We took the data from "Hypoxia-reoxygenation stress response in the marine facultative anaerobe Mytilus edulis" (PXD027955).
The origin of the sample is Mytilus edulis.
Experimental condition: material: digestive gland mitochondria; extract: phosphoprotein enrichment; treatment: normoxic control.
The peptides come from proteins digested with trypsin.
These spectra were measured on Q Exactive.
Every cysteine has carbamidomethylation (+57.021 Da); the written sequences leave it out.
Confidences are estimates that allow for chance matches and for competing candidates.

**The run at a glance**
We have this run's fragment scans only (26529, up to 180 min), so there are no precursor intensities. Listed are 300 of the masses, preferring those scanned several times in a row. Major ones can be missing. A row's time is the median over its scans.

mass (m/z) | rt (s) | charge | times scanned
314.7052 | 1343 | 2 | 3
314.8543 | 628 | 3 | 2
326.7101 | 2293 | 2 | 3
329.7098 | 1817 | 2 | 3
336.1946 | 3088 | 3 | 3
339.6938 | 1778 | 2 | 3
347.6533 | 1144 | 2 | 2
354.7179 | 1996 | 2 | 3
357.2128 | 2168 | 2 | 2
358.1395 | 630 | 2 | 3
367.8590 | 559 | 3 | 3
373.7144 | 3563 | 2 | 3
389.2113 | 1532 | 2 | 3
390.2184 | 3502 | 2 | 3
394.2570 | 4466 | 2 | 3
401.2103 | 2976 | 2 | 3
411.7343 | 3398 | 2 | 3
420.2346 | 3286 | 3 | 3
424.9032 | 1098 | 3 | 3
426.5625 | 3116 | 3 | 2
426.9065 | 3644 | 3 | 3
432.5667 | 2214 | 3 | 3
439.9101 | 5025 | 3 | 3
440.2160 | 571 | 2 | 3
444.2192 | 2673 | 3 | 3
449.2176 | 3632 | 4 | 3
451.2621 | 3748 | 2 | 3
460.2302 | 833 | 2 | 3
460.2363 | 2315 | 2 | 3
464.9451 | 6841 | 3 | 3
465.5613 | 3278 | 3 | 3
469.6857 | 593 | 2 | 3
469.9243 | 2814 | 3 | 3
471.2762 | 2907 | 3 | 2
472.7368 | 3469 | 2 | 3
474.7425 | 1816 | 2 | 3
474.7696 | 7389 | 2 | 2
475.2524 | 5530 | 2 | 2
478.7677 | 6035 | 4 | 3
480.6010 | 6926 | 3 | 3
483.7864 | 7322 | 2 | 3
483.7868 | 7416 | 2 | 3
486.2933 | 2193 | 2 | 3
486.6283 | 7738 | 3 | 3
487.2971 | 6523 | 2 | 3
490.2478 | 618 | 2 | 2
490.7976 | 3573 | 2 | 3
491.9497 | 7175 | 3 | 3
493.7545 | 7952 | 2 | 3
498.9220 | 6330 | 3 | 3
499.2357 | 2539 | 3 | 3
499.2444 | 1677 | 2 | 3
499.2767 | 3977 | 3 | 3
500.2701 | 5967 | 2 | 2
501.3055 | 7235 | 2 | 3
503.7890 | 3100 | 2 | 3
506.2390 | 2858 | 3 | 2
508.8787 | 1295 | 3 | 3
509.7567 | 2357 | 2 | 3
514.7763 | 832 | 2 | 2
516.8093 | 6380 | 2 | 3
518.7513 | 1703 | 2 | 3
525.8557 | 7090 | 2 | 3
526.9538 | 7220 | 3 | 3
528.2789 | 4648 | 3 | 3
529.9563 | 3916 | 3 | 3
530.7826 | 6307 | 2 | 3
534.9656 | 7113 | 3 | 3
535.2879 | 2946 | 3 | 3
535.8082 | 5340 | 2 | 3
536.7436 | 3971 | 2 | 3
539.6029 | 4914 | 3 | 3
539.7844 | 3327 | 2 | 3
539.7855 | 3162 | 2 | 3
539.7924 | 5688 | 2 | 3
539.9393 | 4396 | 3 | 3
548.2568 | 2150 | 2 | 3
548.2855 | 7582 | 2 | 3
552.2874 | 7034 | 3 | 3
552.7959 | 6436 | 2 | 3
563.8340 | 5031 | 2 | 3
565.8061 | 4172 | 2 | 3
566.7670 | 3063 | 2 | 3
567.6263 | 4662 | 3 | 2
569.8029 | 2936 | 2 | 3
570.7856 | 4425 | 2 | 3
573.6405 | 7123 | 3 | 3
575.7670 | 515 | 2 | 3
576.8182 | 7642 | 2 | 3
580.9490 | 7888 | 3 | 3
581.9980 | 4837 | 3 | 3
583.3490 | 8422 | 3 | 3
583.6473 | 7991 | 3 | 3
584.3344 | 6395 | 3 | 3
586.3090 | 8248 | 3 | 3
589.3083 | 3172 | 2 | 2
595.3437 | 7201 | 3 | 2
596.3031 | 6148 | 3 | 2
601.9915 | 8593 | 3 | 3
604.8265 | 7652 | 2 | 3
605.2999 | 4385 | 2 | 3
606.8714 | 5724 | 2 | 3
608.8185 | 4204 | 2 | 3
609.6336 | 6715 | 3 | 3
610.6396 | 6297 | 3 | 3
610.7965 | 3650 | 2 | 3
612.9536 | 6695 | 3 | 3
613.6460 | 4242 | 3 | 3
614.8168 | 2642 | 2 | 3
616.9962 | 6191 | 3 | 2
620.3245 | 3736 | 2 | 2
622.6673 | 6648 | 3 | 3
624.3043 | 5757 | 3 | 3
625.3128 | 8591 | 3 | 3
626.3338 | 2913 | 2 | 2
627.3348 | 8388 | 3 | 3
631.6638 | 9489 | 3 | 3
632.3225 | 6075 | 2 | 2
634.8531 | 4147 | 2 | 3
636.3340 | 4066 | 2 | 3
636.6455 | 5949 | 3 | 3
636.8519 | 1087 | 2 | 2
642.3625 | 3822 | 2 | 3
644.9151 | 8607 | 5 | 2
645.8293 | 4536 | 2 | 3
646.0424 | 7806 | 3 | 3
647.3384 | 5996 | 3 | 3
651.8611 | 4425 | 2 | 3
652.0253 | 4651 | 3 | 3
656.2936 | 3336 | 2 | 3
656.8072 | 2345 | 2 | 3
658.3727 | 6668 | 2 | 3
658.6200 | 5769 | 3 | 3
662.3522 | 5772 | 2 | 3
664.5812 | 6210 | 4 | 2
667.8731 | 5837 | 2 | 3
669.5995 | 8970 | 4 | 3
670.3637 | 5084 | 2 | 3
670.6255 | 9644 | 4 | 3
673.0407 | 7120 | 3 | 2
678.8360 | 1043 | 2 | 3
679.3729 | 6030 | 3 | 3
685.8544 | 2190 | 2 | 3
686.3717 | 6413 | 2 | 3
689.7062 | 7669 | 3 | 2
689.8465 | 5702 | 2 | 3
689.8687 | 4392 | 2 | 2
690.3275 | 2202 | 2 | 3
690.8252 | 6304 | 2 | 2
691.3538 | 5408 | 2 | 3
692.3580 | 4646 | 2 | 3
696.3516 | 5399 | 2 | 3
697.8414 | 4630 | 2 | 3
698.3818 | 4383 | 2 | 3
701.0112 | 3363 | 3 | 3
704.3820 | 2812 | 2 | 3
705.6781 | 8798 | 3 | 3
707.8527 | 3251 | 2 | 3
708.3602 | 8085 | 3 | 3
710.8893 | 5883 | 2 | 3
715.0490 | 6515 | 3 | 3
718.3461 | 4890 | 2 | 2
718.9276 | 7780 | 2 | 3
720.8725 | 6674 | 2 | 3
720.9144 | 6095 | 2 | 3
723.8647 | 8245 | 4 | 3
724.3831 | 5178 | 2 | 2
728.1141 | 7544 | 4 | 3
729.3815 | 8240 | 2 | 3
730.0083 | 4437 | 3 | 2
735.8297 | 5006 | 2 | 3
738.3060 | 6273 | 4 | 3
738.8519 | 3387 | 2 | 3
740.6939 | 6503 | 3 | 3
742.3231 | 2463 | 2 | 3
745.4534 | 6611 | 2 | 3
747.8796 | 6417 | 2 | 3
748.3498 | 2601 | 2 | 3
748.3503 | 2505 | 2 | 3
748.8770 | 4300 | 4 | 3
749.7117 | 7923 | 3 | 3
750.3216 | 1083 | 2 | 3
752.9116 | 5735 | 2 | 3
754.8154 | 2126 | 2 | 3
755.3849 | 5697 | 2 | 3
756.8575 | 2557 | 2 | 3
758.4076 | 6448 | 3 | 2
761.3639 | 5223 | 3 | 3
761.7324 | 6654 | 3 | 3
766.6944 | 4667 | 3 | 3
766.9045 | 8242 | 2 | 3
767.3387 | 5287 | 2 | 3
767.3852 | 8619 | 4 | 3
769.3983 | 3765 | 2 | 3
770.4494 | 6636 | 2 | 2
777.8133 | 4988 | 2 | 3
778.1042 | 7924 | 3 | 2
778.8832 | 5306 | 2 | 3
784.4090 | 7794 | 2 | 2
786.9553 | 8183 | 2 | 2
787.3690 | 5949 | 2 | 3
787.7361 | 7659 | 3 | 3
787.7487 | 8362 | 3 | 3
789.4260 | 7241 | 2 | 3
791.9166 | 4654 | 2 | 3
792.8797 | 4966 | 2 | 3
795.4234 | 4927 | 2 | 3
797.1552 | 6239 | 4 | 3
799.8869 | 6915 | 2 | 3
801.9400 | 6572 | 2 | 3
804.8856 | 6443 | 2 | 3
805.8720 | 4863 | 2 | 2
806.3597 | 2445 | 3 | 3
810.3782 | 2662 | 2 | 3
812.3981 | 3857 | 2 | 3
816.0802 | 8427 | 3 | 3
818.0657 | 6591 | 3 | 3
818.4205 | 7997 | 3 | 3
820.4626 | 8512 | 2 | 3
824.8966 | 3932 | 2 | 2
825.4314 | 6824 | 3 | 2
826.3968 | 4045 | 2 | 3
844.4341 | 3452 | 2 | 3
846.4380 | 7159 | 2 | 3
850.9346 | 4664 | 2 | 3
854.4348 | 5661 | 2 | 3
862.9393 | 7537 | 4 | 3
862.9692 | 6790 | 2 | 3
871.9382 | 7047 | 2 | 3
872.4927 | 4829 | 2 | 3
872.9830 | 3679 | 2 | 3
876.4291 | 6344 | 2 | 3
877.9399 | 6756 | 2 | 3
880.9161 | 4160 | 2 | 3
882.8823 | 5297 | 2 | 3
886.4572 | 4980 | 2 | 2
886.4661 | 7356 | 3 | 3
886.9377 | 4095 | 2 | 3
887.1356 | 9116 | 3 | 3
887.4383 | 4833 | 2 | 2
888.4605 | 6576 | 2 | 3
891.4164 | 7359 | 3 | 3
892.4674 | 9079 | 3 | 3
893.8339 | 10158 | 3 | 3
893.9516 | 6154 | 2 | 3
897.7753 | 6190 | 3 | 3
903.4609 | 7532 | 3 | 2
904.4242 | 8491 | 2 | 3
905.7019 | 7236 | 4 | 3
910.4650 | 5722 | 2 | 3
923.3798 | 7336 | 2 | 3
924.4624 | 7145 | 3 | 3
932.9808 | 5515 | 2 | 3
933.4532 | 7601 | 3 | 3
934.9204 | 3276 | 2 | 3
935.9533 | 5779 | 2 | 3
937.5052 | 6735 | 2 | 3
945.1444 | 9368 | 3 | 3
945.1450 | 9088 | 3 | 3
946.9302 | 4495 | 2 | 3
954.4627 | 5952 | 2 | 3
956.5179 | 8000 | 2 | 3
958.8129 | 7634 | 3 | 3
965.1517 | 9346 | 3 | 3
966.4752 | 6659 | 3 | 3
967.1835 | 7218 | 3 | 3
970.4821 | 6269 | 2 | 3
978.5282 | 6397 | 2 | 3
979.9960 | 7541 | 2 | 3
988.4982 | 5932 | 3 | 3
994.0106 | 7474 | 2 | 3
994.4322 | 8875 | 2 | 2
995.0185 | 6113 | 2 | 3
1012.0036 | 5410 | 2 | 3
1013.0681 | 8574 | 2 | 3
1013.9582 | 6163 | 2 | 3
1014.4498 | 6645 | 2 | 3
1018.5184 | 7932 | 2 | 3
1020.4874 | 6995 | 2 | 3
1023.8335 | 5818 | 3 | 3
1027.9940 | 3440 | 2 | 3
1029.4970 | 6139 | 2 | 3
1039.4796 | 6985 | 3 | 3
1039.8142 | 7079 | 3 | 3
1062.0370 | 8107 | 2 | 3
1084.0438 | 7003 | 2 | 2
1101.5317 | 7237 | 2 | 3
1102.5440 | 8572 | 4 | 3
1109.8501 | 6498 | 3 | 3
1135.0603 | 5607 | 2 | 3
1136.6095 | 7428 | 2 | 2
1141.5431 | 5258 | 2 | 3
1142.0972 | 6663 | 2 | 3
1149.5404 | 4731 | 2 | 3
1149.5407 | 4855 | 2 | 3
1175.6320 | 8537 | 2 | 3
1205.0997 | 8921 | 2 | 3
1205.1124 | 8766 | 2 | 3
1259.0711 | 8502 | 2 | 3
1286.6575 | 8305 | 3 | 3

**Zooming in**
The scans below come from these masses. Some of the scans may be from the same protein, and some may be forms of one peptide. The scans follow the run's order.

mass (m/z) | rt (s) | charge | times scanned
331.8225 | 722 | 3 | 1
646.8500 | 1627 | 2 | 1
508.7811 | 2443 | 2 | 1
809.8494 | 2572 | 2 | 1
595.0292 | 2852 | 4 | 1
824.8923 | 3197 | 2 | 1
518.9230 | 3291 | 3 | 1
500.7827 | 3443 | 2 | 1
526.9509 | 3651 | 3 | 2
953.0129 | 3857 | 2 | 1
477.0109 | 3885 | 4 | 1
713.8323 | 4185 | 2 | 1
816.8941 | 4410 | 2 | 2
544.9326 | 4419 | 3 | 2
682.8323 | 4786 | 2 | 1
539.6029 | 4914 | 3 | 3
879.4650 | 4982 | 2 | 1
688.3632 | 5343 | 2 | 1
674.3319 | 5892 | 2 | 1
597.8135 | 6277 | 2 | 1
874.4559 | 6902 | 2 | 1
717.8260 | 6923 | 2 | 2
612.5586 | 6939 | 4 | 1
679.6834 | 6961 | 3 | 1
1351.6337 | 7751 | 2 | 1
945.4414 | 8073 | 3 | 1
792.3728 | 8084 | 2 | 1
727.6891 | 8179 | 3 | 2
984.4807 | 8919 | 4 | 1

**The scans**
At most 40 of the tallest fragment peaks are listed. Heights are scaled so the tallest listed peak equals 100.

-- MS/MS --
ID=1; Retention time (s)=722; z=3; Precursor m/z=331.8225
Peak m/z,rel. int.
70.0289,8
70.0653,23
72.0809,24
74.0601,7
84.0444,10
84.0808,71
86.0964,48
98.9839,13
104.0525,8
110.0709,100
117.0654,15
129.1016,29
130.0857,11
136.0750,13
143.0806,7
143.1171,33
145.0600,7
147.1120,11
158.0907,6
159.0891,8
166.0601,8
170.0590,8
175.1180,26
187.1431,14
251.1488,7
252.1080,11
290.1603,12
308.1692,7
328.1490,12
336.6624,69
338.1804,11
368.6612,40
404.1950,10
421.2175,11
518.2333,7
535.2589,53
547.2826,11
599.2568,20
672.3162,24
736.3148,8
Annotation: 86.10 (immonium L/I), 104.05 (immonium M), 110.07 (immonium H), 117.07 (a2+), 136.08 (immonium Y), 145.06 (b2+), 158.09 (y1-NH3+), 175.12 (y1+), 308.17 (int. GIH), 336.66 (y5-CH4SO++), 338.18 (y2+), 368.66 (y5++), 421.22 (y3-CH4SO+), 535.26 (y4-CH4SO+), 599.26 (y4+), 672.32 (y5-CH4SO+), 736.31 (y5+)
Ranked matches:
1) SGIHNM[Oxidation]YR (secure, 99%)

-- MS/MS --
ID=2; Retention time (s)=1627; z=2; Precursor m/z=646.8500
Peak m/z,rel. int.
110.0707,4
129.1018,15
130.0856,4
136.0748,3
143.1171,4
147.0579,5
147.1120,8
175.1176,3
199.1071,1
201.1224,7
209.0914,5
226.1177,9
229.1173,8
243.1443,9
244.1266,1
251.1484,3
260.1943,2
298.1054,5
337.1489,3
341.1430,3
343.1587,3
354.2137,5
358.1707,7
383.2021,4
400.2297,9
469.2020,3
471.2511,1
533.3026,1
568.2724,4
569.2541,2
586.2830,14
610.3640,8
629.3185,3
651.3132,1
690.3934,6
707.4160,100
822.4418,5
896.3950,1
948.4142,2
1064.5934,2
Annotation: 175.12 (y1+), 201.12 (a2+), 226.12 (int. PQ), 229.12 (b2+), 243.14 (int. NK), 244.13 (int. KD), 343.16 (b3+), 354.21 (y6++), 358.17 (int. NKD), 383.20 (y3-NH3+), 400.23 (y3+), 471.25 (b4+), 533.30 (int. PPLPQ), 568.27 (b5-H2O+), 569.25 (b5-NH3+), 586.28 (b5+), 610.36 (y5+), 690.39 (y6-NH3+), 707.42 (y6+), 822.44 (y7+), 1064.59 (y9+)
Ranked matches:
1) VENKDPPLPQR (secure, 99%)

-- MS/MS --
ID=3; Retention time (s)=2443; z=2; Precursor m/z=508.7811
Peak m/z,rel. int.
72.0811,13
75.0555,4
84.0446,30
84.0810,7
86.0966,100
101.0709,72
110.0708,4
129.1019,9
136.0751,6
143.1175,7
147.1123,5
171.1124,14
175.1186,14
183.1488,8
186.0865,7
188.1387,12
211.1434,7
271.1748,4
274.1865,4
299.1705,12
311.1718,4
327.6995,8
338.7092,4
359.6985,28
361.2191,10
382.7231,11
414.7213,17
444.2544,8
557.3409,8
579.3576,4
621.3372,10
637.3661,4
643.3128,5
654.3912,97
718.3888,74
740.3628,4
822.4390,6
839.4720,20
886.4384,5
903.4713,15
Annotation: 72.08 (immonium V), 84.04 (immonium Q-NH3), 86.10 (immonium L/I), 101.07 (immonium Q), 143.12 (a2+), 171.11 (b2+), 175.12 (y1+), 183.15 (int. PL-CO), 186.09 (int. GQ), 211.14 (int. PL), 271.17 (a3+), 274.19 (y2+), 299.17 (b3+), 311.17 (y5++), 327.70 (y6-CH4SO++), 359.70 (y6++), 361.22 (y3+), 414.72 (y7-H2O++), 444.25 (y4-CH4SO+), 557.34 (y5-CH4SO+), 621.34 (y5+), 654.39 (y6-CH4SO+), 718.39 (y6+), 839.47 (y8-CH4SO+), 886.44 (y8-NH3+), 903.47 (y8+)
Ranked matches:
1) IGQPLM[Oxidation]SVR (secure, 99%)

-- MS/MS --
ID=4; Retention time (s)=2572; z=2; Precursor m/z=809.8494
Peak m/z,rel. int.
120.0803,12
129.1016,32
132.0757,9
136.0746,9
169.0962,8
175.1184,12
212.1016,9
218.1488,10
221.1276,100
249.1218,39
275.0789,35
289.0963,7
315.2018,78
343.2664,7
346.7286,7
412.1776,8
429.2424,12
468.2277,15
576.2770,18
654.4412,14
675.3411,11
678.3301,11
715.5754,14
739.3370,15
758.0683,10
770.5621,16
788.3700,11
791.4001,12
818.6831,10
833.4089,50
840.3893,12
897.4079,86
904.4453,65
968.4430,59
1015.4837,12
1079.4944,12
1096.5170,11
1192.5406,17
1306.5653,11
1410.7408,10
Annotation: 120.08 (immonium F), 129.10 (y1-H2O+), 136.07 (immonium Y), 169.10 (int. PA), 212.10 (int. NP), 218.15 (y2+), 221.13 (a2+), 249.12 (b2+), 275.08 (int. NC), 289.10 (int. CQ), 315.20 (y3+), 429.24 (y4+), 576.28 (y5+), 675.34 (y6-CH4SO+), 739.34 (y6+), 833.41 (y8-CH4SO+), 840.39 (y7+), 897.41 (y8+), 904.45 (y9-CH4SO+), 968.44 (y9+), 1192.54 (y11-CH4SO+)
Ranked matches:
1) TFNCQAGTYM[Oxidation]NPAK (secure, 99%)

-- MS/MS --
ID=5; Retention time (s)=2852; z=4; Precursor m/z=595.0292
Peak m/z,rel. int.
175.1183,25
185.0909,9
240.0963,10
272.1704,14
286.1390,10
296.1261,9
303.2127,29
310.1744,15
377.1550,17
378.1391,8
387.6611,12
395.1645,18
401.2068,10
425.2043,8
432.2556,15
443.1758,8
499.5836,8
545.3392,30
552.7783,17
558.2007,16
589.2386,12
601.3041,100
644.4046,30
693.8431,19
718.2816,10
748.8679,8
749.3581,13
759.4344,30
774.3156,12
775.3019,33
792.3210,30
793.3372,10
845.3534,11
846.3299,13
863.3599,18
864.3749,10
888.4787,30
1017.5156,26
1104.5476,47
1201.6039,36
Annotation: 175.12 (y1+), 185.09 (int. PS), 240.10 (b2-H2O+), 303.21 (y2+), 377.16 (b3-H2O+), 378.14 (b3-NH3+), 387.66 (b8-H2O++), 395.16 (b3+), 401.21 (y10+++), 432.26 (y3+), 443.18 (int. PSEE), 545.34 (y4+), 552.78 (y9++), 558.20 (int. PSEED), 589.24 (b6-NH3+), 601.30 (y10++), 644.40 (y5+), 693.84 (y13++), 718.28 (b7-NH3+), 748.87 (y14-H2O++), 749.36 (y14-NH3++), 759.43 (y6+), 774.32 (b8-H2O+), 775.30 (b8-NH3+), 792.32 (b8+), 845.35 (b9-H2O+), 846.33 (b9-NH3+), 863.36 (b9+), 888.48 (y7+), 1017.52 (y8+), 1104.55 (y9+), 1201.60 (y10+)
Ranked matches:
1) QEHPGGEGAQGGAPSEEDVLEKR (secure, 99%)

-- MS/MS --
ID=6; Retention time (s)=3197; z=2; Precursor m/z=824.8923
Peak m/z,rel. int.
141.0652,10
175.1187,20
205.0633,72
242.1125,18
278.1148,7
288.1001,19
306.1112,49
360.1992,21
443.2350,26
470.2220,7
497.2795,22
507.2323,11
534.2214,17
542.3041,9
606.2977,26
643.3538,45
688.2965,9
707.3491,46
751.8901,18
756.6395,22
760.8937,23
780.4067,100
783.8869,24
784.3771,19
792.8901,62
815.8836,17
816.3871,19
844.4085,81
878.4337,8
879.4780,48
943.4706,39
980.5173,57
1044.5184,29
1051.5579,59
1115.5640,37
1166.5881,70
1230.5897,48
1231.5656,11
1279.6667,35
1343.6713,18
Annotation: 141.07 (b2-CH4SO+), 175.12 (y1+), 205.06 (b2+), 242.11 (b3-CH4SO+), 278.11 (a3+), 288.10 (b3-H2O+), 306.11 (b3+), 360.20 (y3+), 443.24 (y4-CH4SO+), 470.22 (b5-CH4SO+), 507.23 (y4+), 534.22 (b5+), 542.30 (y5-CH4SO+), 606.30 (y5+), 643.35 (y6-CH4SO+), 688.30 (b7-H2O+), 707.35 (y6+), 780.41 (y7-CH4SO+), 792.89 (p-CH4SO++), 815.88 (p-H2O++), 816.39 (p-NH3++), 844.41 (y7+), 878.43 (b9-CH4SO+), 879.48 (y8-CH4SO+), 943.47 (y8+), 1044.52 (y9+), 1051.56 (y10-CH4SO+), 1115.56 (y10+), 1166.59 (y11-CH4SO+), 1230.59 (y11+), 1279.67 (y12-CH4SO+), 1343.67 (y12+)
Ranked matches:
1) M[Oxidation]GTLDATVHTVM[Oxidation]ANR (secure, 99%)

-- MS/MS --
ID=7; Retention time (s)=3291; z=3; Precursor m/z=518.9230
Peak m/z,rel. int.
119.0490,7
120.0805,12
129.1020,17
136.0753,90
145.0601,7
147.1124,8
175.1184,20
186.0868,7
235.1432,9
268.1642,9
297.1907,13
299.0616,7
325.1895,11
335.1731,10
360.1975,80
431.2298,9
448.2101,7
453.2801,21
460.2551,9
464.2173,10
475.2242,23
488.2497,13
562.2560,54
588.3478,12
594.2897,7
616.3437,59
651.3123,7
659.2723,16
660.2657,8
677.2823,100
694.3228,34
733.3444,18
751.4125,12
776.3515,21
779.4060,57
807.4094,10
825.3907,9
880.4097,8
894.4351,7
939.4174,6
Annotation: 136.08 (immonium Y), 175.12 (y1+), 186.09 (int. GQ), 268.16 (int. PGL), 360.20 (y3+), 431.23 (b8-NH3++), 453.28 (b5+), 475.22 (y4+), 488.25 (b9-H2O++), 562.26 (y5+), 588.35 (a6+), 594.29 (int. PGLYY), 616.34 (b6+), 659.27 (y6-H2O+), 677.28 (y6+), 751.41 (a7+), 776.35 (y7+), 779.41 (b7+), 939.42 (y8+)
Ranked matches:
1) KGPGLYYVDSDGQR (secure, 99%)

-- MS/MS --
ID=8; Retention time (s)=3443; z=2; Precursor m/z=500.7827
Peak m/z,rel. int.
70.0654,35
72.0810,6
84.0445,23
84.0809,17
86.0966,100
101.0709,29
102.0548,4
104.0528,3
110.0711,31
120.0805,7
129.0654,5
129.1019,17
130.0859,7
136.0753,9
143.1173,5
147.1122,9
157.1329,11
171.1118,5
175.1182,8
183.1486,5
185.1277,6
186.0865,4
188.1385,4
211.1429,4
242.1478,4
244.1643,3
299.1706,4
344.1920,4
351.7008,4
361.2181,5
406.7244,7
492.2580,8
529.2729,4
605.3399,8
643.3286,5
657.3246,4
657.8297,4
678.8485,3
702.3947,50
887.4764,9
Against scan 3, the neutral mass is about 16.00 Da lighter. Shared peaks include scan 3's b2+, b3+, y1+ and y3+. Moved by the same mass, divided by the ion's charge: scan 3's y5+ to 605.34, y6+ to 702.39, y6++ to 351.70, y8+ to 887.48.
Annotation: 70.07 (immonium P), 72.08 (immonium V), 84.04 (immonium Q-NH3), 86.10 (immonium L/I), 101.07 (immonium Q), 104.05 (immonium M), 143.12 (a2+), 171.11 (b2+), 175.12 (y1+), 183.15 (int. PL-CO), 186.09 (int. GQ), 211.14 (int. PL), 299.17 (b3+), 344.19 (y3-NH3+), 351.70 (y6++), 361.22 (y3+), 406.72 (y7-H2O++), 492.26 (y4+), 605.34 (y5+), 702.39 (y6+), 887.48 (y8+)
Ranked matches:
1) IGQPLMSVR (secure, 99%)

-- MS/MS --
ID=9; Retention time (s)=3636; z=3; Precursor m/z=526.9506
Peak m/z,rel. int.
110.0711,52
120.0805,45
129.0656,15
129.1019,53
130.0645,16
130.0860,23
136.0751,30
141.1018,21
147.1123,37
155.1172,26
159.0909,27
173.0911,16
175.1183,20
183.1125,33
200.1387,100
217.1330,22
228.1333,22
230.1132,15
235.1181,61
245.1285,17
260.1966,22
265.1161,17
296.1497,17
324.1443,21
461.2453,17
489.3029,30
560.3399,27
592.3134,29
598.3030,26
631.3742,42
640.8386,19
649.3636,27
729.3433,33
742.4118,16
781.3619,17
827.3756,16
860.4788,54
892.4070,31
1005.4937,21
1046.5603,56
Annotation: 110.07 (immonium H), 129.10 (y1-H2O+), 130.09 (y1-NH3+), 147.11 (y1+), 159.09 (immonium W), 173.09 (int. AT), 200.14 (a2+), 228.13 (b2+), 230.11 (int. TQ), 235.12 (int. PH), 260.20 (y2+), 296.15 (int. HW-CO), 324.14 (int. HW), 489.30 (y4+), 560.34 (y5+), 592.31 (y10++), 631.37 (y6+), 640.84 (y11++), 742.41 (y7-NH3+), 860.48 (y8+), 1046.56 (y9+)
Ranked matches:
1) NLAPHWTQAATQLK (secure, 99%)

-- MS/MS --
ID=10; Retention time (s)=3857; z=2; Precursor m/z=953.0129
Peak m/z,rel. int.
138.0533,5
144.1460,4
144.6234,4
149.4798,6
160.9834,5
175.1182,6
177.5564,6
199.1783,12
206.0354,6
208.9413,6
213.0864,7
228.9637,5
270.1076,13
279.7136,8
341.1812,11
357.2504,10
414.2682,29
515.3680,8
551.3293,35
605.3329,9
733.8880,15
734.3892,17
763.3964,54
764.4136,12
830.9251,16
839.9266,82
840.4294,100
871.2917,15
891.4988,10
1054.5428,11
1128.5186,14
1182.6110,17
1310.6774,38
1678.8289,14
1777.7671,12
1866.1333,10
Annotation: 199.18 (a2+), 213.09 (int. PD), 270.11 (int. PDG), 341.18 (int. KPD), 357.25 (y3+), 414.27 (y4+), 551.33 (y5+), 733.89 (y14++), 734.39 (y14++ isotope), 763.40 (y7+), 830.93 (y16-H2O++), 839.93 (y16++), 840.43 (y16++ isotope), 891.50 (y8+), 1054.54 (y9+), 1182.61 (y10+), 1310.68 (y12+), 1678.83 (y16+)
Ranked matches:
1) LIPDGVGAQYKPDHGPLK (secure, 99%)

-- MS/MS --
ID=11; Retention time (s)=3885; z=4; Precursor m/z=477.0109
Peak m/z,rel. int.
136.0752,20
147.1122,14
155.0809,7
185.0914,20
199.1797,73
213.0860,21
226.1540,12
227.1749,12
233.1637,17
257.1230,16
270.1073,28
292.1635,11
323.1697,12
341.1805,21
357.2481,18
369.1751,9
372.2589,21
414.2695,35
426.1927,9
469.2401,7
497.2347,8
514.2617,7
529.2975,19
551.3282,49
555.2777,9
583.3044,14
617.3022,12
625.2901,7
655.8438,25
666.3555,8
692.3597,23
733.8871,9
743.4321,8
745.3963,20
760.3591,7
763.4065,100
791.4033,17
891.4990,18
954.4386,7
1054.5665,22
The same neutral mass as scan 10, in a different charge state and at about the same time. The peaks in common include that scan's y3+, y4+, y5+, y7+, y8+, y9+ and y14++.
Annotation: 136.08 (immonium Y), 147.11 (y1+), 155.08 (int. GP), 185.09 (int. PD-CO), 199.18 (a2+), 213.09 (int. PD), 226.15 (int. KP), 227.17 (b2+), 257.12 (int. GAQ), 270.11 (int. PDG), 292.16 (int. YK), 341.18 (int. KPD), 357.25 (y3+), 369.18 (int. PDGV), 414.27 (y4+), 497.23 (int. PDGVGA), 551.33 (y5+), 583.30 (y10-NH3++), 617.30 (int. PDHGPL), 655.84 (y12++), 666.36 (y6+), 733.89 (y14++), 745.40 (y7-H2O+), 763.41 (y7+), 791.40 (y15++), 891.50 (y8+), 1054.57 (y9+)
Ranked matches:
1) LIPDGVGAQYKPDHGPLK (secure, 99%)

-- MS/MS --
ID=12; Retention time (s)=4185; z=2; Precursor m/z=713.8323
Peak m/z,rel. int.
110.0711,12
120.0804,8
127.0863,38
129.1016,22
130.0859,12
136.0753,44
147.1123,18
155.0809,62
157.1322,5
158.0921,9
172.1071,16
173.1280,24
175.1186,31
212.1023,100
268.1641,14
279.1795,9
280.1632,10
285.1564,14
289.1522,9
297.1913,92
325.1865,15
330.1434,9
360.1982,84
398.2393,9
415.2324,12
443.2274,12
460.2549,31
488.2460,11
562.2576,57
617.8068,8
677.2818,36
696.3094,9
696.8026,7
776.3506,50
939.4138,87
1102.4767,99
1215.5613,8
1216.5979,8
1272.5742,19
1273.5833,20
Against scan 7, this peptide measures about 128.10 Da lighter. Recurring here: that scan's y1+, y3+, y5+, y6+, y7+ and y8+. Moved by the same mass: scan 7's b5+ to 325.19 (b4+ here), b6+ to 488.25 (b5+ here).
Annotation: 127.09 (a2+), 136.08 (immonium Y), 155.08 (b2+), 158.09 (y1-NH3+), 175.12 (y1+), 212.10 (b3+), 268.16 (int. PGL), 297.19 (a4+), 325.19 (b4+), 330.14 (y6-H2O++), 360.20 (y3+), 460.25 (a5+), 488.25 (b5+), 562.26 (y5+), 677.28 (y6+), 776.35 (y7+), 939.41 (y8+), 1102.48 (y9+), 1215.56 (y10+), 1272.57 (y11+), 1273.58 (y11+ isotope)
Ranked matches:
1) GPGLYYVDSDGQR (secure, 99%)

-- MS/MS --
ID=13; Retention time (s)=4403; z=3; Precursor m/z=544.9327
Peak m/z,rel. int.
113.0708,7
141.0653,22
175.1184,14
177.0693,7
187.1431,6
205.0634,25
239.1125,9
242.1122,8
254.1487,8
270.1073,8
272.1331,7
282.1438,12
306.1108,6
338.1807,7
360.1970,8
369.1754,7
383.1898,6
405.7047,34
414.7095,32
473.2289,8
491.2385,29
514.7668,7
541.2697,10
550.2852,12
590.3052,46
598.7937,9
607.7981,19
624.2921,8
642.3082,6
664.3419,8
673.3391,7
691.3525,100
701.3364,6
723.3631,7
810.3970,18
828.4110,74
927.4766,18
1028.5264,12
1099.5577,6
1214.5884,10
Compared with scan 6, this peptide measures about 15.99 Da lighter. The peaks in common include that scan's b2+, b3+, y1+ and y3+. Shifted by that mass: scan 6's y4+ to 491.24, y5+ to 590.31, y6+ to 691.35, y7+ to 828.41, y8+ to 927.48.
Annotation: 141.07 (b2-CH4SO+), 175.12 (y1+), 177.07 (a2+), 205.06 (b2+), 239.11 (int. HT), 242.11 (b3-CH4SO+), 272.13 (y2-NH3+), 306.11 (b3+), 338.18 (int. TVH), 360.20 (y3+), 405.70 (y7-H2O++), 414.71 (y7++), 473.23 (y4-H2O+), 491.24 (y4+), 514.77 (y9++), 550.29 (y10++), 590.31 (y5+), 598.79 (y11-H2O++), 607.80 (y11++), 642.31 (b7-CH4SO+), 664.34 (y12++), 673.34 (y6-H2O+), 691.35 (y6+), 810.40 (y7-H2O+), 828.41 (y7+), 927.48 (y8+), 1028.53 (y9+), 1099.56 (y10+), 1214.59 (y11+)
Ranked matches:
1) M[Oxidation]GTLDATVHTVMANR (secure, 99%)

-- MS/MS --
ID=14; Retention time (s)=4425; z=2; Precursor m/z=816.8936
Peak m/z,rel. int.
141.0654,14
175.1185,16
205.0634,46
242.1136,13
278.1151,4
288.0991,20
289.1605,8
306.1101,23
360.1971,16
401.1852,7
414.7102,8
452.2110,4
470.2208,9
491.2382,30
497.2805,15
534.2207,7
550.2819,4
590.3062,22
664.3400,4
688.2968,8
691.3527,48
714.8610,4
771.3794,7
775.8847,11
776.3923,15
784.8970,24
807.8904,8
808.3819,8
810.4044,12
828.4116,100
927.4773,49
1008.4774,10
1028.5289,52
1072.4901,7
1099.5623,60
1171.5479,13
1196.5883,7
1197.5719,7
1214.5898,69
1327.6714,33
The same neutral mass as scan 13, in a different charge state and at about the same time. Recurring here: scan 13's y7+, y7++, y8+, y9+, y10+, y10++, y11+ and y12++.
Annotation: 141.07 (b2-CH4SO+), 175.12 (y1+), 205.06 (b2+), 242.11 (b3-CH4SO+), 278.12 (a3+), 288.10 (b3-H2O+), 289.16 (y2+), 306.11 (b3+), 360.20 (y3+), 401.19 (b4-H2O+), 414.71 (y7++), 470.22 (b5-CH4SO+), 491.24 (y4+), 534.22 (b5+), 550.28 (y10++), 590.31 (y5+), 664.34 (y12++), 688.30 (b7-H2O+), 691.35 (y6+), 714.86 (y13++), 784.90 (p-CH4SO++), 807.89 (p-H2O++), 808.38 (p-NH3++), 810.40 (y7-H2O+), 828.41 (y7+), 927.48 (y8+), 1028.53 (y9+), 1099.56 (y10+), 1196.59 (y11-H2O+), 1197.57 (y11-NH3+), 1214.59 (y11+), 1327.67 (y12+)
Ranked matches:
1) M[Oxidation]GTLDATVHTVMANR (secure, 99%)

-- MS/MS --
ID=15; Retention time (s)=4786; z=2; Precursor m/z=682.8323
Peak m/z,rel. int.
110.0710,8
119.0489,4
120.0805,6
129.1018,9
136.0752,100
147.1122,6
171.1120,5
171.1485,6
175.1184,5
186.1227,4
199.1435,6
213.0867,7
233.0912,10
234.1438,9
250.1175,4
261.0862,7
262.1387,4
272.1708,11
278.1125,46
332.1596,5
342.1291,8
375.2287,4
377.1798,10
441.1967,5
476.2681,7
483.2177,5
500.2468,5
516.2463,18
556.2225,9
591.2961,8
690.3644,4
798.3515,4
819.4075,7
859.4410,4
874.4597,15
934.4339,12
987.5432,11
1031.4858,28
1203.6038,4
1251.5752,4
Annotation: 129.10 (y1-H2O+), 136.08 (immonium Y), 147.11 (y1+), 171.11 (b2+), 213.09 (int. PD), 234.14 (y2+), 342.13 (int. PDE), 441.20 (int. PDEV), 476.27 (y4+), 516.25 (y9++), 556.22 (int. PDEVD), 591.30 (y5+), 690.36 (y6+), 819.41 (y7+), 934.43 (y8+), 1031.49 (y9+), 1251.58 (y11+)
Ranked matches:
1) IGYPDEVDLESK (secure, 99%)

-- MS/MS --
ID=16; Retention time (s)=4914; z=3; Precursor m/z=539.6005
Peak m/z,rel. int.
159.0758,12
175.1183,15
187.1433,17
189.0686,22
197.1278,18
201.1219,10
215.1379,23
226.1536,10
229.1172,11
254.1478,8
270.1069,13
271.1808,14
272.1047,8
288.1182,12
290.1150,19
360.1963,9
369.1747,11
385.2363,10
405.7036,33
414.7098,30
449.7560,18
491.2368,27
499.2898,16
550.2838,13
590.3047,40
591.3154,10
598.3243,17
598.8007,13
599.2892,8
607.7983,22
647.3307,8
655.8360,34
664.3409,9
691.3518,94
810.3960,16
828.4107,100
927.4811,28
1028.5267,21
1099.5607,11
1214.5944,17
Compared with scan 14, the neutral mass is about 15.99 Da lighter. Recurring here: scan 14's y7+, y7++, y8+, y9+, y10+, y10++, y11+ and y12++. Shifted by that mass: that scan's b2+ to 189.07, b3+ to 290.12.
Annotation: 159.08 (int. GT), 175.12 (y1+), 187.14 (int. TL-CO), 189.07 (b2+), 197.13 (int. TL-H2O), 201.12 (int. TV), 215.14 (int. TL), 229.12 (int. LD), 270.11 (int. DAT-H2O), 272.10 (b3-H2O+), 288.12 (int. DAT), 290.12 (b3+), 360.20 (y3+), 405.70 (y7-H2O++), 414.71 (y7++), 491.24 (y4+), 550.28 (y10++), 590.30 (y5+), 599.29 (y11-NH3++), 607.80 (y11++), 664.34 (y12++), 691.35 (y6+), 810.40 (y7-H2O+), 828.41 (y7+), 927.48 (y8+), 1028.53 (y9+), 1099.56 (y10+), 1214.59 (y11+)
Ranked matches:
1) MGTLDATVHTVMANR (secure, 99%)

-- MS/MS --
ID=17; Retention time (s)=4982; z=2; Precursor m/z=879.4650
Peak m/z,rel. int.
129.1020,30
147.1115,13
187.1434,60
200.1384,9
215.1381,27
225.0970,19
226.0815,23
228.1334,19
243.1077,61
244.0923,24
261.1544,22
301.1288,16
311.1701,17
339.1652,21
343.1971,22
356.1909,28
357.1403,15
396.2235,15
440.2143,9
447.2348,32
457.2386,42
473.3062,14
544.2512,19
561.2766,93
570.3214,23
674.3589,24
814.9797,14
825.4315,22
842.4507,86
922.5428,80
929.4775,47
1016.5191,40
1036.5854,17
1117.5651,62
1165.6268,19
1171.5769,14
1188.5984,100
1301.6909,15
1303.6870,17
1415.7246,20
Annotation: 129.10 (y1-H2O+), 147.11 (y1+), 187.14 (a2+), 200.14 (int. NI-CO), 215.14 (b2+), 228.13 (int. NI), 243.11 (int. QN), 261.15 (y2+), 301.13 (int. NW), 343.20 (b3+), 356.19 (int. IQN), 396.22 (int. PAIN), 440.21 (b4-NH3+), 447.23 (y3+), 457.24 (b4+), 544.25 (y4-NH3+), 561.28 (y4+), 570.32 (b5+), 674.36 (y5+), 825.43 (y7-NH3+), 842.45 (y7+), 929.48 (y8+), 1016.52 (y9+), 1117.57 (y10+), 1171.58 (y11-NH3+), 1188.60 (y11+), 1301.69 (y12+), 1415.72 (y13+)
Ranked matches:
1) TIQNIATSSPAINWNK (secure, 99%)

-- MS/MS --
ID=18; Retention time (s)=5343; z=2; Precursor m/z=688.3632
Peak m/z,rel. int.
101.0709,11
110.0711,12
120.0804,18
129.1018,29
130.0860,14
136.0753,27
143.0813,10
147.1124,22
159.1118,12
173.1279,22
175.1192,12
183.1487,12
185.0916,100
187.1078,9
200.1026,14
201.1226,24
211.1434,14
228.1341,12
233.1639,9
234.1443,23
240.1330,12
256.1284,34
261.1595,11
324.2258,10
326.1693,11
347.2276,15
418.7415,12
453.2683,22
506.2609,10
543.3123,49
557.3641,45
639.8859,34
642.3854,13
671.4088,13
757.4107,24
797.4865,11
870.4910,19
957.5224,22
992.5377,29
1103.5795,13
Annotation: 101.07 (immonium Q), 129.10 (y1-H2O+), 130.09 (y1-NH3+), 136.08 (immonium Y), 143.08 (int. AA), 147.11 (y1+), 173.13 (int. LS-CO), 183.15 (int. PL-CO), 185.09 (b2+), 200.10 (int. AQ), 201.12 (int. LS), 211.14 (int. PL), 228.13 (a3+), 234.14 (y2+), 256.13 (b3+), 324.23 (int. PLL), 347.23 (y3+), 557.36 (y5+), 671.41 (y6+), 992.54 (y9+), 1103.58 (y10-NH3+)
Ranked matches:
1) [Acetyl]-AAAQGTYNPLLSK (secure, 99%)

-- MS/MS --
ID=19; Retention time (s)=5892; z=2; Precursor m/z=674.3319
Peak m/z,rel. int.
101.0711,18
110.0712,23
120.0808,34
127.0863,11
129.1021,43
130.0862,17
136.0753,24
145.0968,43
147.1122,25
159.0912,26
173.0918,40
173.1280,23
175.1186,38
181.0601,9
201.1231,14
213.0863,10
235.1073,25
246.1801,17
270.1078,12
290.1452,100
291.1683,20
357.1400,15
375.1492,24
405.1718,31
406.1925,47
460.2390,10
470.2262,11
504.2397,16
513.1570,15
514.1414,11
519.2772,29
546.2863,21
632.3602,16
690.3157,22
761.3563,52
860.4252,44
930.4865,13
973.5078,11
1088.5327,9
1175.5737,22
Annotation: 145.10 (a2+), 159.09 (immonium W), 173.09 (b2+), 175.12 (y1+), 290.15 (y2+), 357.14 (b4-H2O+), 375.15 (b4+), 405.17 (y3+), 470.23 (b5-H2O+), 504.24 (y4+), 690.32 (y5+), 761.36 (y6+), 860.43 (y7+), 973.51 (y8+), 1088.53 (y9+), 1175.57 (y10+)
Ranked matches:
1) TASDIVAWVN[Deamidated]DR (secure, 99%)

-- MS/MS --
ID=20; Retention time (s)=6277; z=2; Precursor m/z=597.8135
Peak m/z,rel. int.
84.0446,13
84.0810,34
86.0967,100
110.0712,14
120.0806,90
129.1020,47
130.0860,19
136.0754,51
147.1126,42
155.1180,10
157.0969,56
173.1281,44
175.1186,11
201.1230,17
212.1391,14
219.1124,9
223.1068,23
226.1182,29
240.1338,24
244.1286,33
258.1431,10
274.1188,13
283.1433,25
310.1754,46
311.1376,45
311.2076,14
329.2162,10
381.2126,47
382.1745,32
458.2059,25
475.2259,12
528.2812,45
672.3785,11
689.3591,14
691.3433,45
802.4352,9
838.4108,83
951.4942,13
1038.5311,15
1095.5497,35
Annotation: 84.08 (immonium K-NH3), 86.10 (immonium L/I), 120.08 (immonium F), 129.10 (a2+), 130.09 (y1-NH3+), 136.08 (immonium Y), 147.11 (y1+), 157.10 (b2+), 173.13 (int. SL-CO), 201.12 (int. SL), 219.11 (int. FA), 226.12 (b3-H2O+), 240.13 (int. GSL-H2O), 244.13 (b3+), 258.14 (int. GSL), 283.14 (int. FY-CO), 310.18 (y2+), 311.14 (int. FY), 381.21 (y3+), 382.17 (int. YFA), 458.21 (int. FYF), 528.28 (y4+), 691.34 (y5+), 838.41 (y6+), 951.49 (y7+), 1038.53 (y8+), 1095.55 (y9+)
Ranked matches:
1) VGSLFYFAYK (secure, 99%)

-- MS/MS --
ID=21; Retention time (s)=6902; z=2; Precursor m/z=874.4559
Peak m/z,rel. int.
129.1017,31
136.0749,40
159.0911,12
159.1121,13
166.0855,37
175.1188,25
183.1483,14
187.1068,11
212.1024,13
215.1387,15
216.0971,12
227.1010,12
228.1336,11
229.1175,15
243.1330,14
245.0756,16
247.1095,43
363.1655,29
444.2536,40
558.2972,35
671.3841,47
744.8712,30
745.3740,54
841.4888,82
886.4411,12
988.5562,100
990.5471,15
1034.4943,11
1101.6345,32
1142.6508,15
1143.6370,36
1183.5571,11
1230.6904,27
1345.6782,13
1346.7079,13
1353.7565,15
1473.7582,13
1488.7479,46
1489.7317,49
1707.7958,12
Annotation: 136.07 (immonium Y), 175.12 (y1+), 183.15 (a2+), 558.30 (y9++), 988.56 (b8+), 1101.63 (b9+), 1230.69 (b10+), 1345.68 (b11+)
Ranked matches:
1) IPMYKRQALEDEVR (outside chance, 35%)
2) M[Oxidation]VELLRQNGRLSCR (outside chance, 15%)
3) none of these (uncertain, 50%)
More than one peptide fits the precursor and some of the fragments.

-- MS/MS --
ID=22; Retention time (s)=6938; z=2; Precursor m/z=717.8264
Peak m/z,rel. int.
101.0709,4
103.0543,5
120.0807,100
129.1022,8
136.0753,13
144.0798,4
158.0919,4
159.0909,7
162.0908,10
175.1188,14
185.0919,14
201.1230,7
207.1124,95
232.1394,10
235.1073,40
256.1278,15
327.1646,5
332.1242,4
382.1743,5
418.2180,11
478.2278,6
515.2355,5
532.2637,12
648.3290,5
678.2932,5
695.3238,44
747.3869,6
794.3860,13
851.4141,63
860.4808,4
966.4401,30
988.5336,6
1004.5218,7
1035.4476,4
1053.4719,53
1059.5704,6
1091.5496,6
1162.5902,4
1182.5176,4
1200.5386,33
Annotation: 120.08 (immonium F), 136.08 (immonium Y), 158.09 (y1-NH3+), 159.09 (immonium W), 175.12 (y1+), 207.11 (a2+), 232.14 (y2+), 235.11 (b2+), 382.17 (b3+), 418.22 (y3+), 515.24 (y4-NH3+), 532.26 (y4+), 678.29 (y5-NH3+), 695.32 (y5+), 794.39 (y6+), 851.41 (y7+), 966.44 (y8+), 1053.47 (y9+), 1200.54 (y10+)
Ranked matches:
1) SFFSDGVYNWGR (secure, 99%)

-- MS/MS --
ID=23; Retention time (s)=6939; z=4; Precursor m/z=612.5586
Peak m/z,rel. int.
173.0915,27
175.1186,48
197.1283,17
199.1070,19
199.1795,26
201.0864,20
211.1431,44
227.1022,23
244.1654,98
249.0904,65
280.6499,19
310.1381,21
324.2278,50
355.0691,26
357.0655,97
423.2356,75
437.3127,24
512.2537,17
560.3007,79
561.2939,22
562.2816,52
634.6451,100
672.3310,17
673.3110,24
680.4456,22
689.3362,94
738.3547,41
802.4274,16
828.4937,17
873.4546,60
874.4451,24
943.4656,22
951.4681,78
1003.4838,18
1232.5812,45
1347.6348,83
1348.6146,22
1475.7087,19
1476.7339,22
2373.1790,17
Annotation: 173.09 (int. TA), 175.12 (y1+), 199.11 (int. PE-CO), 201.09 (int. EA), 211.14 (int. IP), 227.10 (int. PE), 249.09 (b2+), 280.65 (y4++), 324.23 (int. LIP), 423.24 (y3+), 560.30 (y4+), 634.65 (y16+++), 672.33 (y17+++), 689.34 (y5+), 738.35 (y12++), 802.43 (y6+), 873.45 (b8+), 951.47 (y16++), 1232.58 (y10+), 1347.63 (y11+), 1475.71 (y12+)
Ranked matches:
1) M[Oxidation]TALIPETVKDETEALEHFTR (secure, 99%)

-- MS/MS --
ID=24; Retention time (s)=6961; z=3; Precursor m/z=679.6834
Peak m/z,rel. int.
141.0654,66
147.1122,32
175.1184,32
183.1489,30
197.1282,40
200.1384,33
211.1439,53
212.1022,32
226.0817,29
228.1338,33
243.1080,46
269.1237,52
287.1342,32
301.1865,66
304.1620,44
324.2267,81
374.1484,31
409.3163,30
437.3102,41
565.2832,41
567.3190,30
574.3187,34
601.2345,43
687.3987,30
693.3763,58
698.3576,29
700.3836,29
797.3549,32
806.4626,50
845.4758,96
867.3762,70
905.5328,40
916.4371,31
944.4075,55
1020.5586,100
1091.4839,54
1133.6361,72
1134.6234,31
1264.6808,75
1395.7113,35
Annotation: 147.11 (y1+), 304.16 (int. FVG), 574.32 (y5+), 601.23 (b5+), 687.40 (y6+), 797.35 (b7+), 845.48 (y8+), 944.41 (b8+), 1091.48 (b9+)
Ranked matches:
1) YGENHPVFFVGTLENALK as its M+2 isotope (probable, 90%)

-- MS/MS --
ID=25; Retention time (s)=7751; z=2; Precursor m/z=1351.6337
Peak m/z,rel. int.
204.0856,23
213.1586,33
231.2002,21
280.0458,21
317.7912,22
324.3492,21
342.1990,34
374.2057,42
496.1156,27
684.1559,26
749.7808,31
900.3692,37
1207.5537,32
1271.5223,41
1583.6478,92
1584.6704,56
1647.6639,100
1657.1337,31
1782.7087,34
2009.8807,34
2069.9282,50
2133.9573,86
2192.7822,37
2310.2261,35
Annotation: 213.16 (b2+), 342.20 (b3+), 900.37 (y6+), 1271.52 (y11+), 1647.66 (y15+), 2133.96 (y19+)
Ranked matches:
1) VIEINPYLLGTM[Oxidation]AGGAADCSYWER (probable, 90%)

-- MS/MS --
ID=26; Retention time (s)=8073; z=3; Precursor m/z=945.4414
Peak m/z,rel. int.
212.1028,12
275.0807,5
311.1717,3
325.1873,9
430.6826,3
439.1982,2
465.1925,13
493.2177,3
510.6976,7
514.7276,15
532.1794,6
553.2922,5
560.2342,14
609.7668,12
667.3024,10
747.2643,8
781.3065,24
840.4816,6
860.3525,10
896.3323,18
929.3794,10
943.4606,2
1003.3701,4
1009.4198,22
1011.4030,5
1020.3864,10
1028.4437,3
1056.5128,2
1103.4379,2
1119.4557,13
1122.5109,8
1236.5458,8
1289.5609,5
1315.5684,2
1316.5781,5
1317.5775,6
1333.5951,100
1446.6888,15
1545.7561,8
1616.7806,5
Annotation: 212.10 (int. PN), 275.08 (b2+), 325.19 (int. LPN), 493.22 (y4+), 532.18 (b4+), 609.77 (y10-H2O++), 667.30 (y11++), 747.26 (b6+), 781.31 (y6+), 860.35 (b7+), 896.33 (y7+), 1003.37 (b8-NH3+), 1009.42 (y8+), 1020.39 (b8+), 1119.46 (b9+), 1122.51 (y9+), 1236.55 (y10+), 1289.56 (b11+), 1316.58 (y11-NH3+), 1317.58 (y11-NH3+ isotope), 1333.60 (y11+), 1446.69 (y12+), 1545.76 (y13+), 1616.78 (y14+)
Ranked matches:
1) NCQESQLCVVAVLPNILDCQSACR (secure, 99%)

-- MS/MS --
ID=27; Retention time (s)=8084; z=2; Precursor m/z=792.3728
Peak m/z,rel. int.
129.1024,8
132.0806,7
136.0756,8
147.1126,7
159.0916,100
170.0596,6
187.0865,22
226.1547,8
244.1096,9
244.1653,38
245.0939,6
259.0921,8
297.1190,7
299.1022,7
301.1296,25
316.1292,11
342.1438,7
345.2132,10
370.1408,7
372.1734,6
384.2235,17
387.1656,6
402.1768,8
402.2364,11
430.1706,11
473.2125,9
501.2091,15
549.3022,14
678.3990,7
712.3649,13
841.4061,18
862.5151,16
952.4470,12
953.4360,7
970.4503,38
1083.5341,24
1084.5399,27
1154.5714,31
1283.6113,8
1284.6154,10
Annotation: 129.10 (y1-H2O+), 136.08 (immonium Y), 147.11 (y1+), 159.09 (immonium W), 226.15 (y2-H2O+), 244.11 (int. GW), 244.17 (y2+), 259.09 (int. EE), 301.13 (b3+), 316.13 (int. WE), 345.21 (y3+), 372.17 (int. IEE), 384.22 (y4-H2O+), 387.17 (int. WEA), 402.18 (a4+), 402.24 (y4+), 430.17 (b4+), 473.21 (a5+), 501.21 (b5+), 549.30 (y5+), 712.36 (y6+), 841.41 (y7+), 952.45 (y8-H2O+), 970.45 (y8+), 1083.53 (y9+), 1084.54 (y9+ isotope), 1154.57 (y10+), 1283.61 (y11+), 1284.62 (y11+ isotope)
Ranked matches:
1) GGWEAIEEYFGTPK (secure, 99%)

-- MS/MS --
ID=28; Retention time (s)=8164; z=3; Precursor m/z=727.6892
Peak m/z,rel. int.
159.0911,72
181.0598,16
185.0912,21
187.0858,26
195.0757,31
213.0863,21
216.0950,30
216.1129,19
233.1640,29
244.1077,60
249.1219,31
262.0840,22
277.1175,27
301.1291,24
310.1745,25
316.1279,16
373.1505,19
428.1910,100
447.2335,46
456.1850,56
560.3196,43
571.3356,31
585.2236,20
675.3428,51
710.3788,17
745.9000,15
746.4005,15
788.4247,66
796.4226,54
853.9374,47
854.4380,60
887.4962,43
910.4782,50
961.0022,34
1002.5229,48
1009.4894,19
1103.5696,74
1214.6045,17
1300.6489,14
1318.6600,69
Annotation: 159.09 (immonium W), 213.09 (b2-H2O+), 216.10 (int. SQ), 216.11 (int. GW-CO), 244.11 (int. GW), 249.12 (int. EF-CO), 277.12 (int. EF), 301.13 (int. HY), 310.17 (y2+), 316.13 (int. WE), 373.15 (int. GWE), 447.23 (y3+), 456.19 (b4-H2O+), 560.32 (y4+), 585.22 (b5-H2O+), 675.34 (y5+), 788.42 (y6+), 854.44 (y14++), 887.50 (y7+), 1002.52 (y8+), 1103.57 (y9+), 1214.60 (y10-NH3+), 1300.65 (y11-H2O+), 1318.66 (y11+)
Ranked matches:
1) ETGWEFISQTDVLDLHYK (secure, 99%)

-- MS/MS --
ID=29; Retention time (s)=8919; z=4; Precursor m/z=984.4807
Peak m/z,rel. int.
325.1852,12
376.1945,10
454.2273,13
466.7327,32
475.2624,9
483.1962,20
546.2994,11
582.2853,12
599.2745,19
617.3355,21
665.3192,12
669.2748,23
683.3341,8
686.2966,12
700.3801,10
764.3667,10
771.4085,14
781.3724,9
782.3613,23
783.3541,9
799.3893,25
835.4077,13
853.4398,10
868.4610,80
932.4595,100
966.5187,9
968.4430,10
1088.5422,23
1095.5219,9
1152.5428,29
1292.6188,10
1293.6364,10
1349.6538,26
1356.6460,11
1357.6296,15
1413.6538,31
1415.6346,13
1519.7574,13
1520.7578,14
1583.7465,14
Annotation: 325.19 (int. PNL), 376.19 (y3+), 454.23 (int. PNLE), 466.73 (y9++), 475.26 (y4+), 483.20 (b4-NH3+), 546.30 (y5+), 582.29 (int. PNLEQ), 617.34 (y6+), 669.27 (b5-NH3+), 683.33 (int. PNLEQT), 686.30 (b5+), 764.37 (y7+), 771.41 (y8-CH4SO+), 781.37 (b6-H2O+), 782.36 (b6-NH3+), 799.39 (b6+), 835.41 (y8+), 868.46 (y9-CH4SO+), 932.46 (y9+), 968.44 (b7-NH3+), 1088.54 (y11-CH4SO+), 1095.52 (y10+), 1152.54 (y11+), 1349.65 (y14-CH4SO+), 1356.65 (y13+), 1357.63 (b11+), 1413.65 (y14+), 1519.76 (y16-CH4SO+), 1520.76 (y16-CH4SO+ isotope), 1583.75 (y16+)
Ranked matches:
1) QQWGWLWTEAAAQPNLEQTLGIGGFGYPAM[Oxidation]AAVNSR (probable, 90%)

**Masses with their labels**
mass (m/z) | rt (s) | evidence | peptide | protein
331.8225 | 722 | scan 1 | SGIHNM[Oxidation]YR | 60S ribosomal protein L18a (A0A8S3V934)
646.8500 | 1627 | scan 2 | VENKDPPLPQR | AFG3 (A0A8S3T435)
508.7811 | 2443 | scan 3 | IGQPLM[Oxidation]SVR | RP-L10e (A0A8S3QUV2)
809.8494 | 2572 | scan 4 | TFNCQAGTYM[Oxidation]NPAK | MMEL1 (A0A8S3R7I6)
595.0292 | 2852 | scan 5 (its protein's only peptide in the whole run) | QEHPGGEGAQGGAPSEEDVLEKR | alpha-1,2-Mannosidase (A0A8S3U5K1) (rests on one peptide)
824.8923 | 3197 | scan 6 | M[Oxidation]GTLDATVHTVM[Oxidation]ANR | protein disulfide-isomerase (A0A8S3PWP0)
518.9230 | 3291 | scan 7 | KGPGLYYVDSDGQR | Proteasome subunit beta (A0A8S3RX24)
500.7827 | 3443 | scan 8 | IGQPLMSVR | RP-L10e (A0A8S3QUV2)
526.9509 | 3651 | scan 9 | NLAPHWTQAATQLK | protein disulfide-isomerase (A0A8S3PWP0)
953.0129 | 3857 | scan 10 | LIPDGVGAQYKPDHGPLK | RP-L10e (A0A8S3QUV2)
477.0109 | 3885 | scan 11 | LIPDGVGAQYKPDHGPLK | RP-L10e (A0A8S3QUV2)
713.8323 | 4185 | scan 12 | GPGLYYVDSDGQR | Proteasome subunit beta (A0A8S3RX24)
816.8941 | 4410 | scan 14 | M[Oxidation]GTLDATVHTVMANR | protein disulfide-isomerase (A0A8S3PWP0)
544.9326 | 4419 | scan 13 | M[Oxidation]GTLDATVHTVMANR | protein disulfide-isomerase (A0A8S3PWP0)
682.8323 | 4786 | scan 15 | IGYPDEVDLESK | MMEL1 (A0A8S3R7I6)
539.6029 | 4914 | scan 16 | MGTLDATVHTVMANR | protein disulfide-isomerase (A0A8S3PWP0)
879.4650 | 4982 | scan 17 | TIQNIATSSPAINWNK | MMEL1 (A0A8S3R7I6)
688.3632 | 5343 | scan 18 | [Acetyl]-AAAQGTYNPLLSK | BAX (A0A8S3Q714)
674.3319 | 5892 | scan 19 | TASDIVAWVN[Deamidated]DR | protein disulfide-isomerase (A0A8S3PWP0)
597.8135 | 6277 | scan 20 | VGSLFYFAYK | BAX (A0A8S3Q714)
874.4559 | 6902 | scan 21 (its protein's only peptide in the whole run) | IPMYKRQALEDEVR (only a guess) | Integrase catalytic domain-containing protein (A0A8S3T777), if the peptide is right (rests on one peptide)
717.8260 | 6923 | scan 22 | SFFSDGVYNWGR | BAX (A0A8S3Q714)
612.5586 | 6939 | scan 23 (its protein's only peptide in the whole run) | M[Oxidation]TALIPETVKDETEALEHFTR | FAF1 (A0A8S3RP21) (rests on one peptide)
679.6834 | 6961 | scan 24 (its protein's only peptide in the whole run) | YGENHPVFFVGTLENALK as its M+2 isotope | FAF1 (A0A8S3RP21) (rests on one peptide)
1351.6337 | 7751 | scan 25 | VIEINPYLLGTM[Oxidation]AGGAADCSYWER | Proteasome subunit beta (A0A8S3RX24)
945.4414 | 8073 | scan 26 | NCQESQLCVVAVLPNILDCQSACR | protein disulfide-isomerase (A0A8S3PWP0)
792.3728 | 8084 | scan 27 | GGWEAIEEYFGTPK | BAX (A0A8S3Q714)
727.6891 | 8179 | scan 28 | ETGWEFISQTDVLDLHYK | Proteasome subunit beta (A0A8S3RX24)
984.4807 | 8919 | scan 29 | QQWGWLWTEAAAQPNLEQTLGIGGFGYPAM[Oxidation]AAVNSR | protein disulfide-isomerase (A0A8S3PWP0)

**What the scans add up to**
- Scans 3, 8, 10 and 11: 2 peptides of RP-L10e (MEDL_14295, A0A8S3QUV2). These scans cover residues 131-139 and 190-207 of its 213 residues.
- Scans 4, 15 and 17: 3 peptides of MMEL1 (MEDL_17309, A0A8S3R7I6). These scans cover residues 332-347, 504-515 and 757-770 of its 776 residues.
- Scans 6, 9, 13, 14, 16, 19, 26 and 29: 5 peptides of protein disulfide-isomerase (MEDL_3783, A0A8S3PWP0). These scans cover residues 52-65, 70-84, 114-125, 147-170 and 187-222 of its 294 residues.
- Scans 7, 12, 25 and 28: 4 peptides of Proteasome subunit beta (MEDL_25257, A0A8S3RX24). These scans cover residues 102-125, 175-188 and 249-266 of its 275 residues.
- Scans 18, 20, 22 and 27: 4 peptides of BAX (MEDL_7787, A0A8S3Q714). These scans cover residues 2-14, 116-137 and 172-185 of its 209 residues.
- Scans 23 and 24: 2 peptides of FAF1 (MEDL_24155, A0A8S3RP21). These scans cover residues 348-368 and 374-391 of its 599 residues.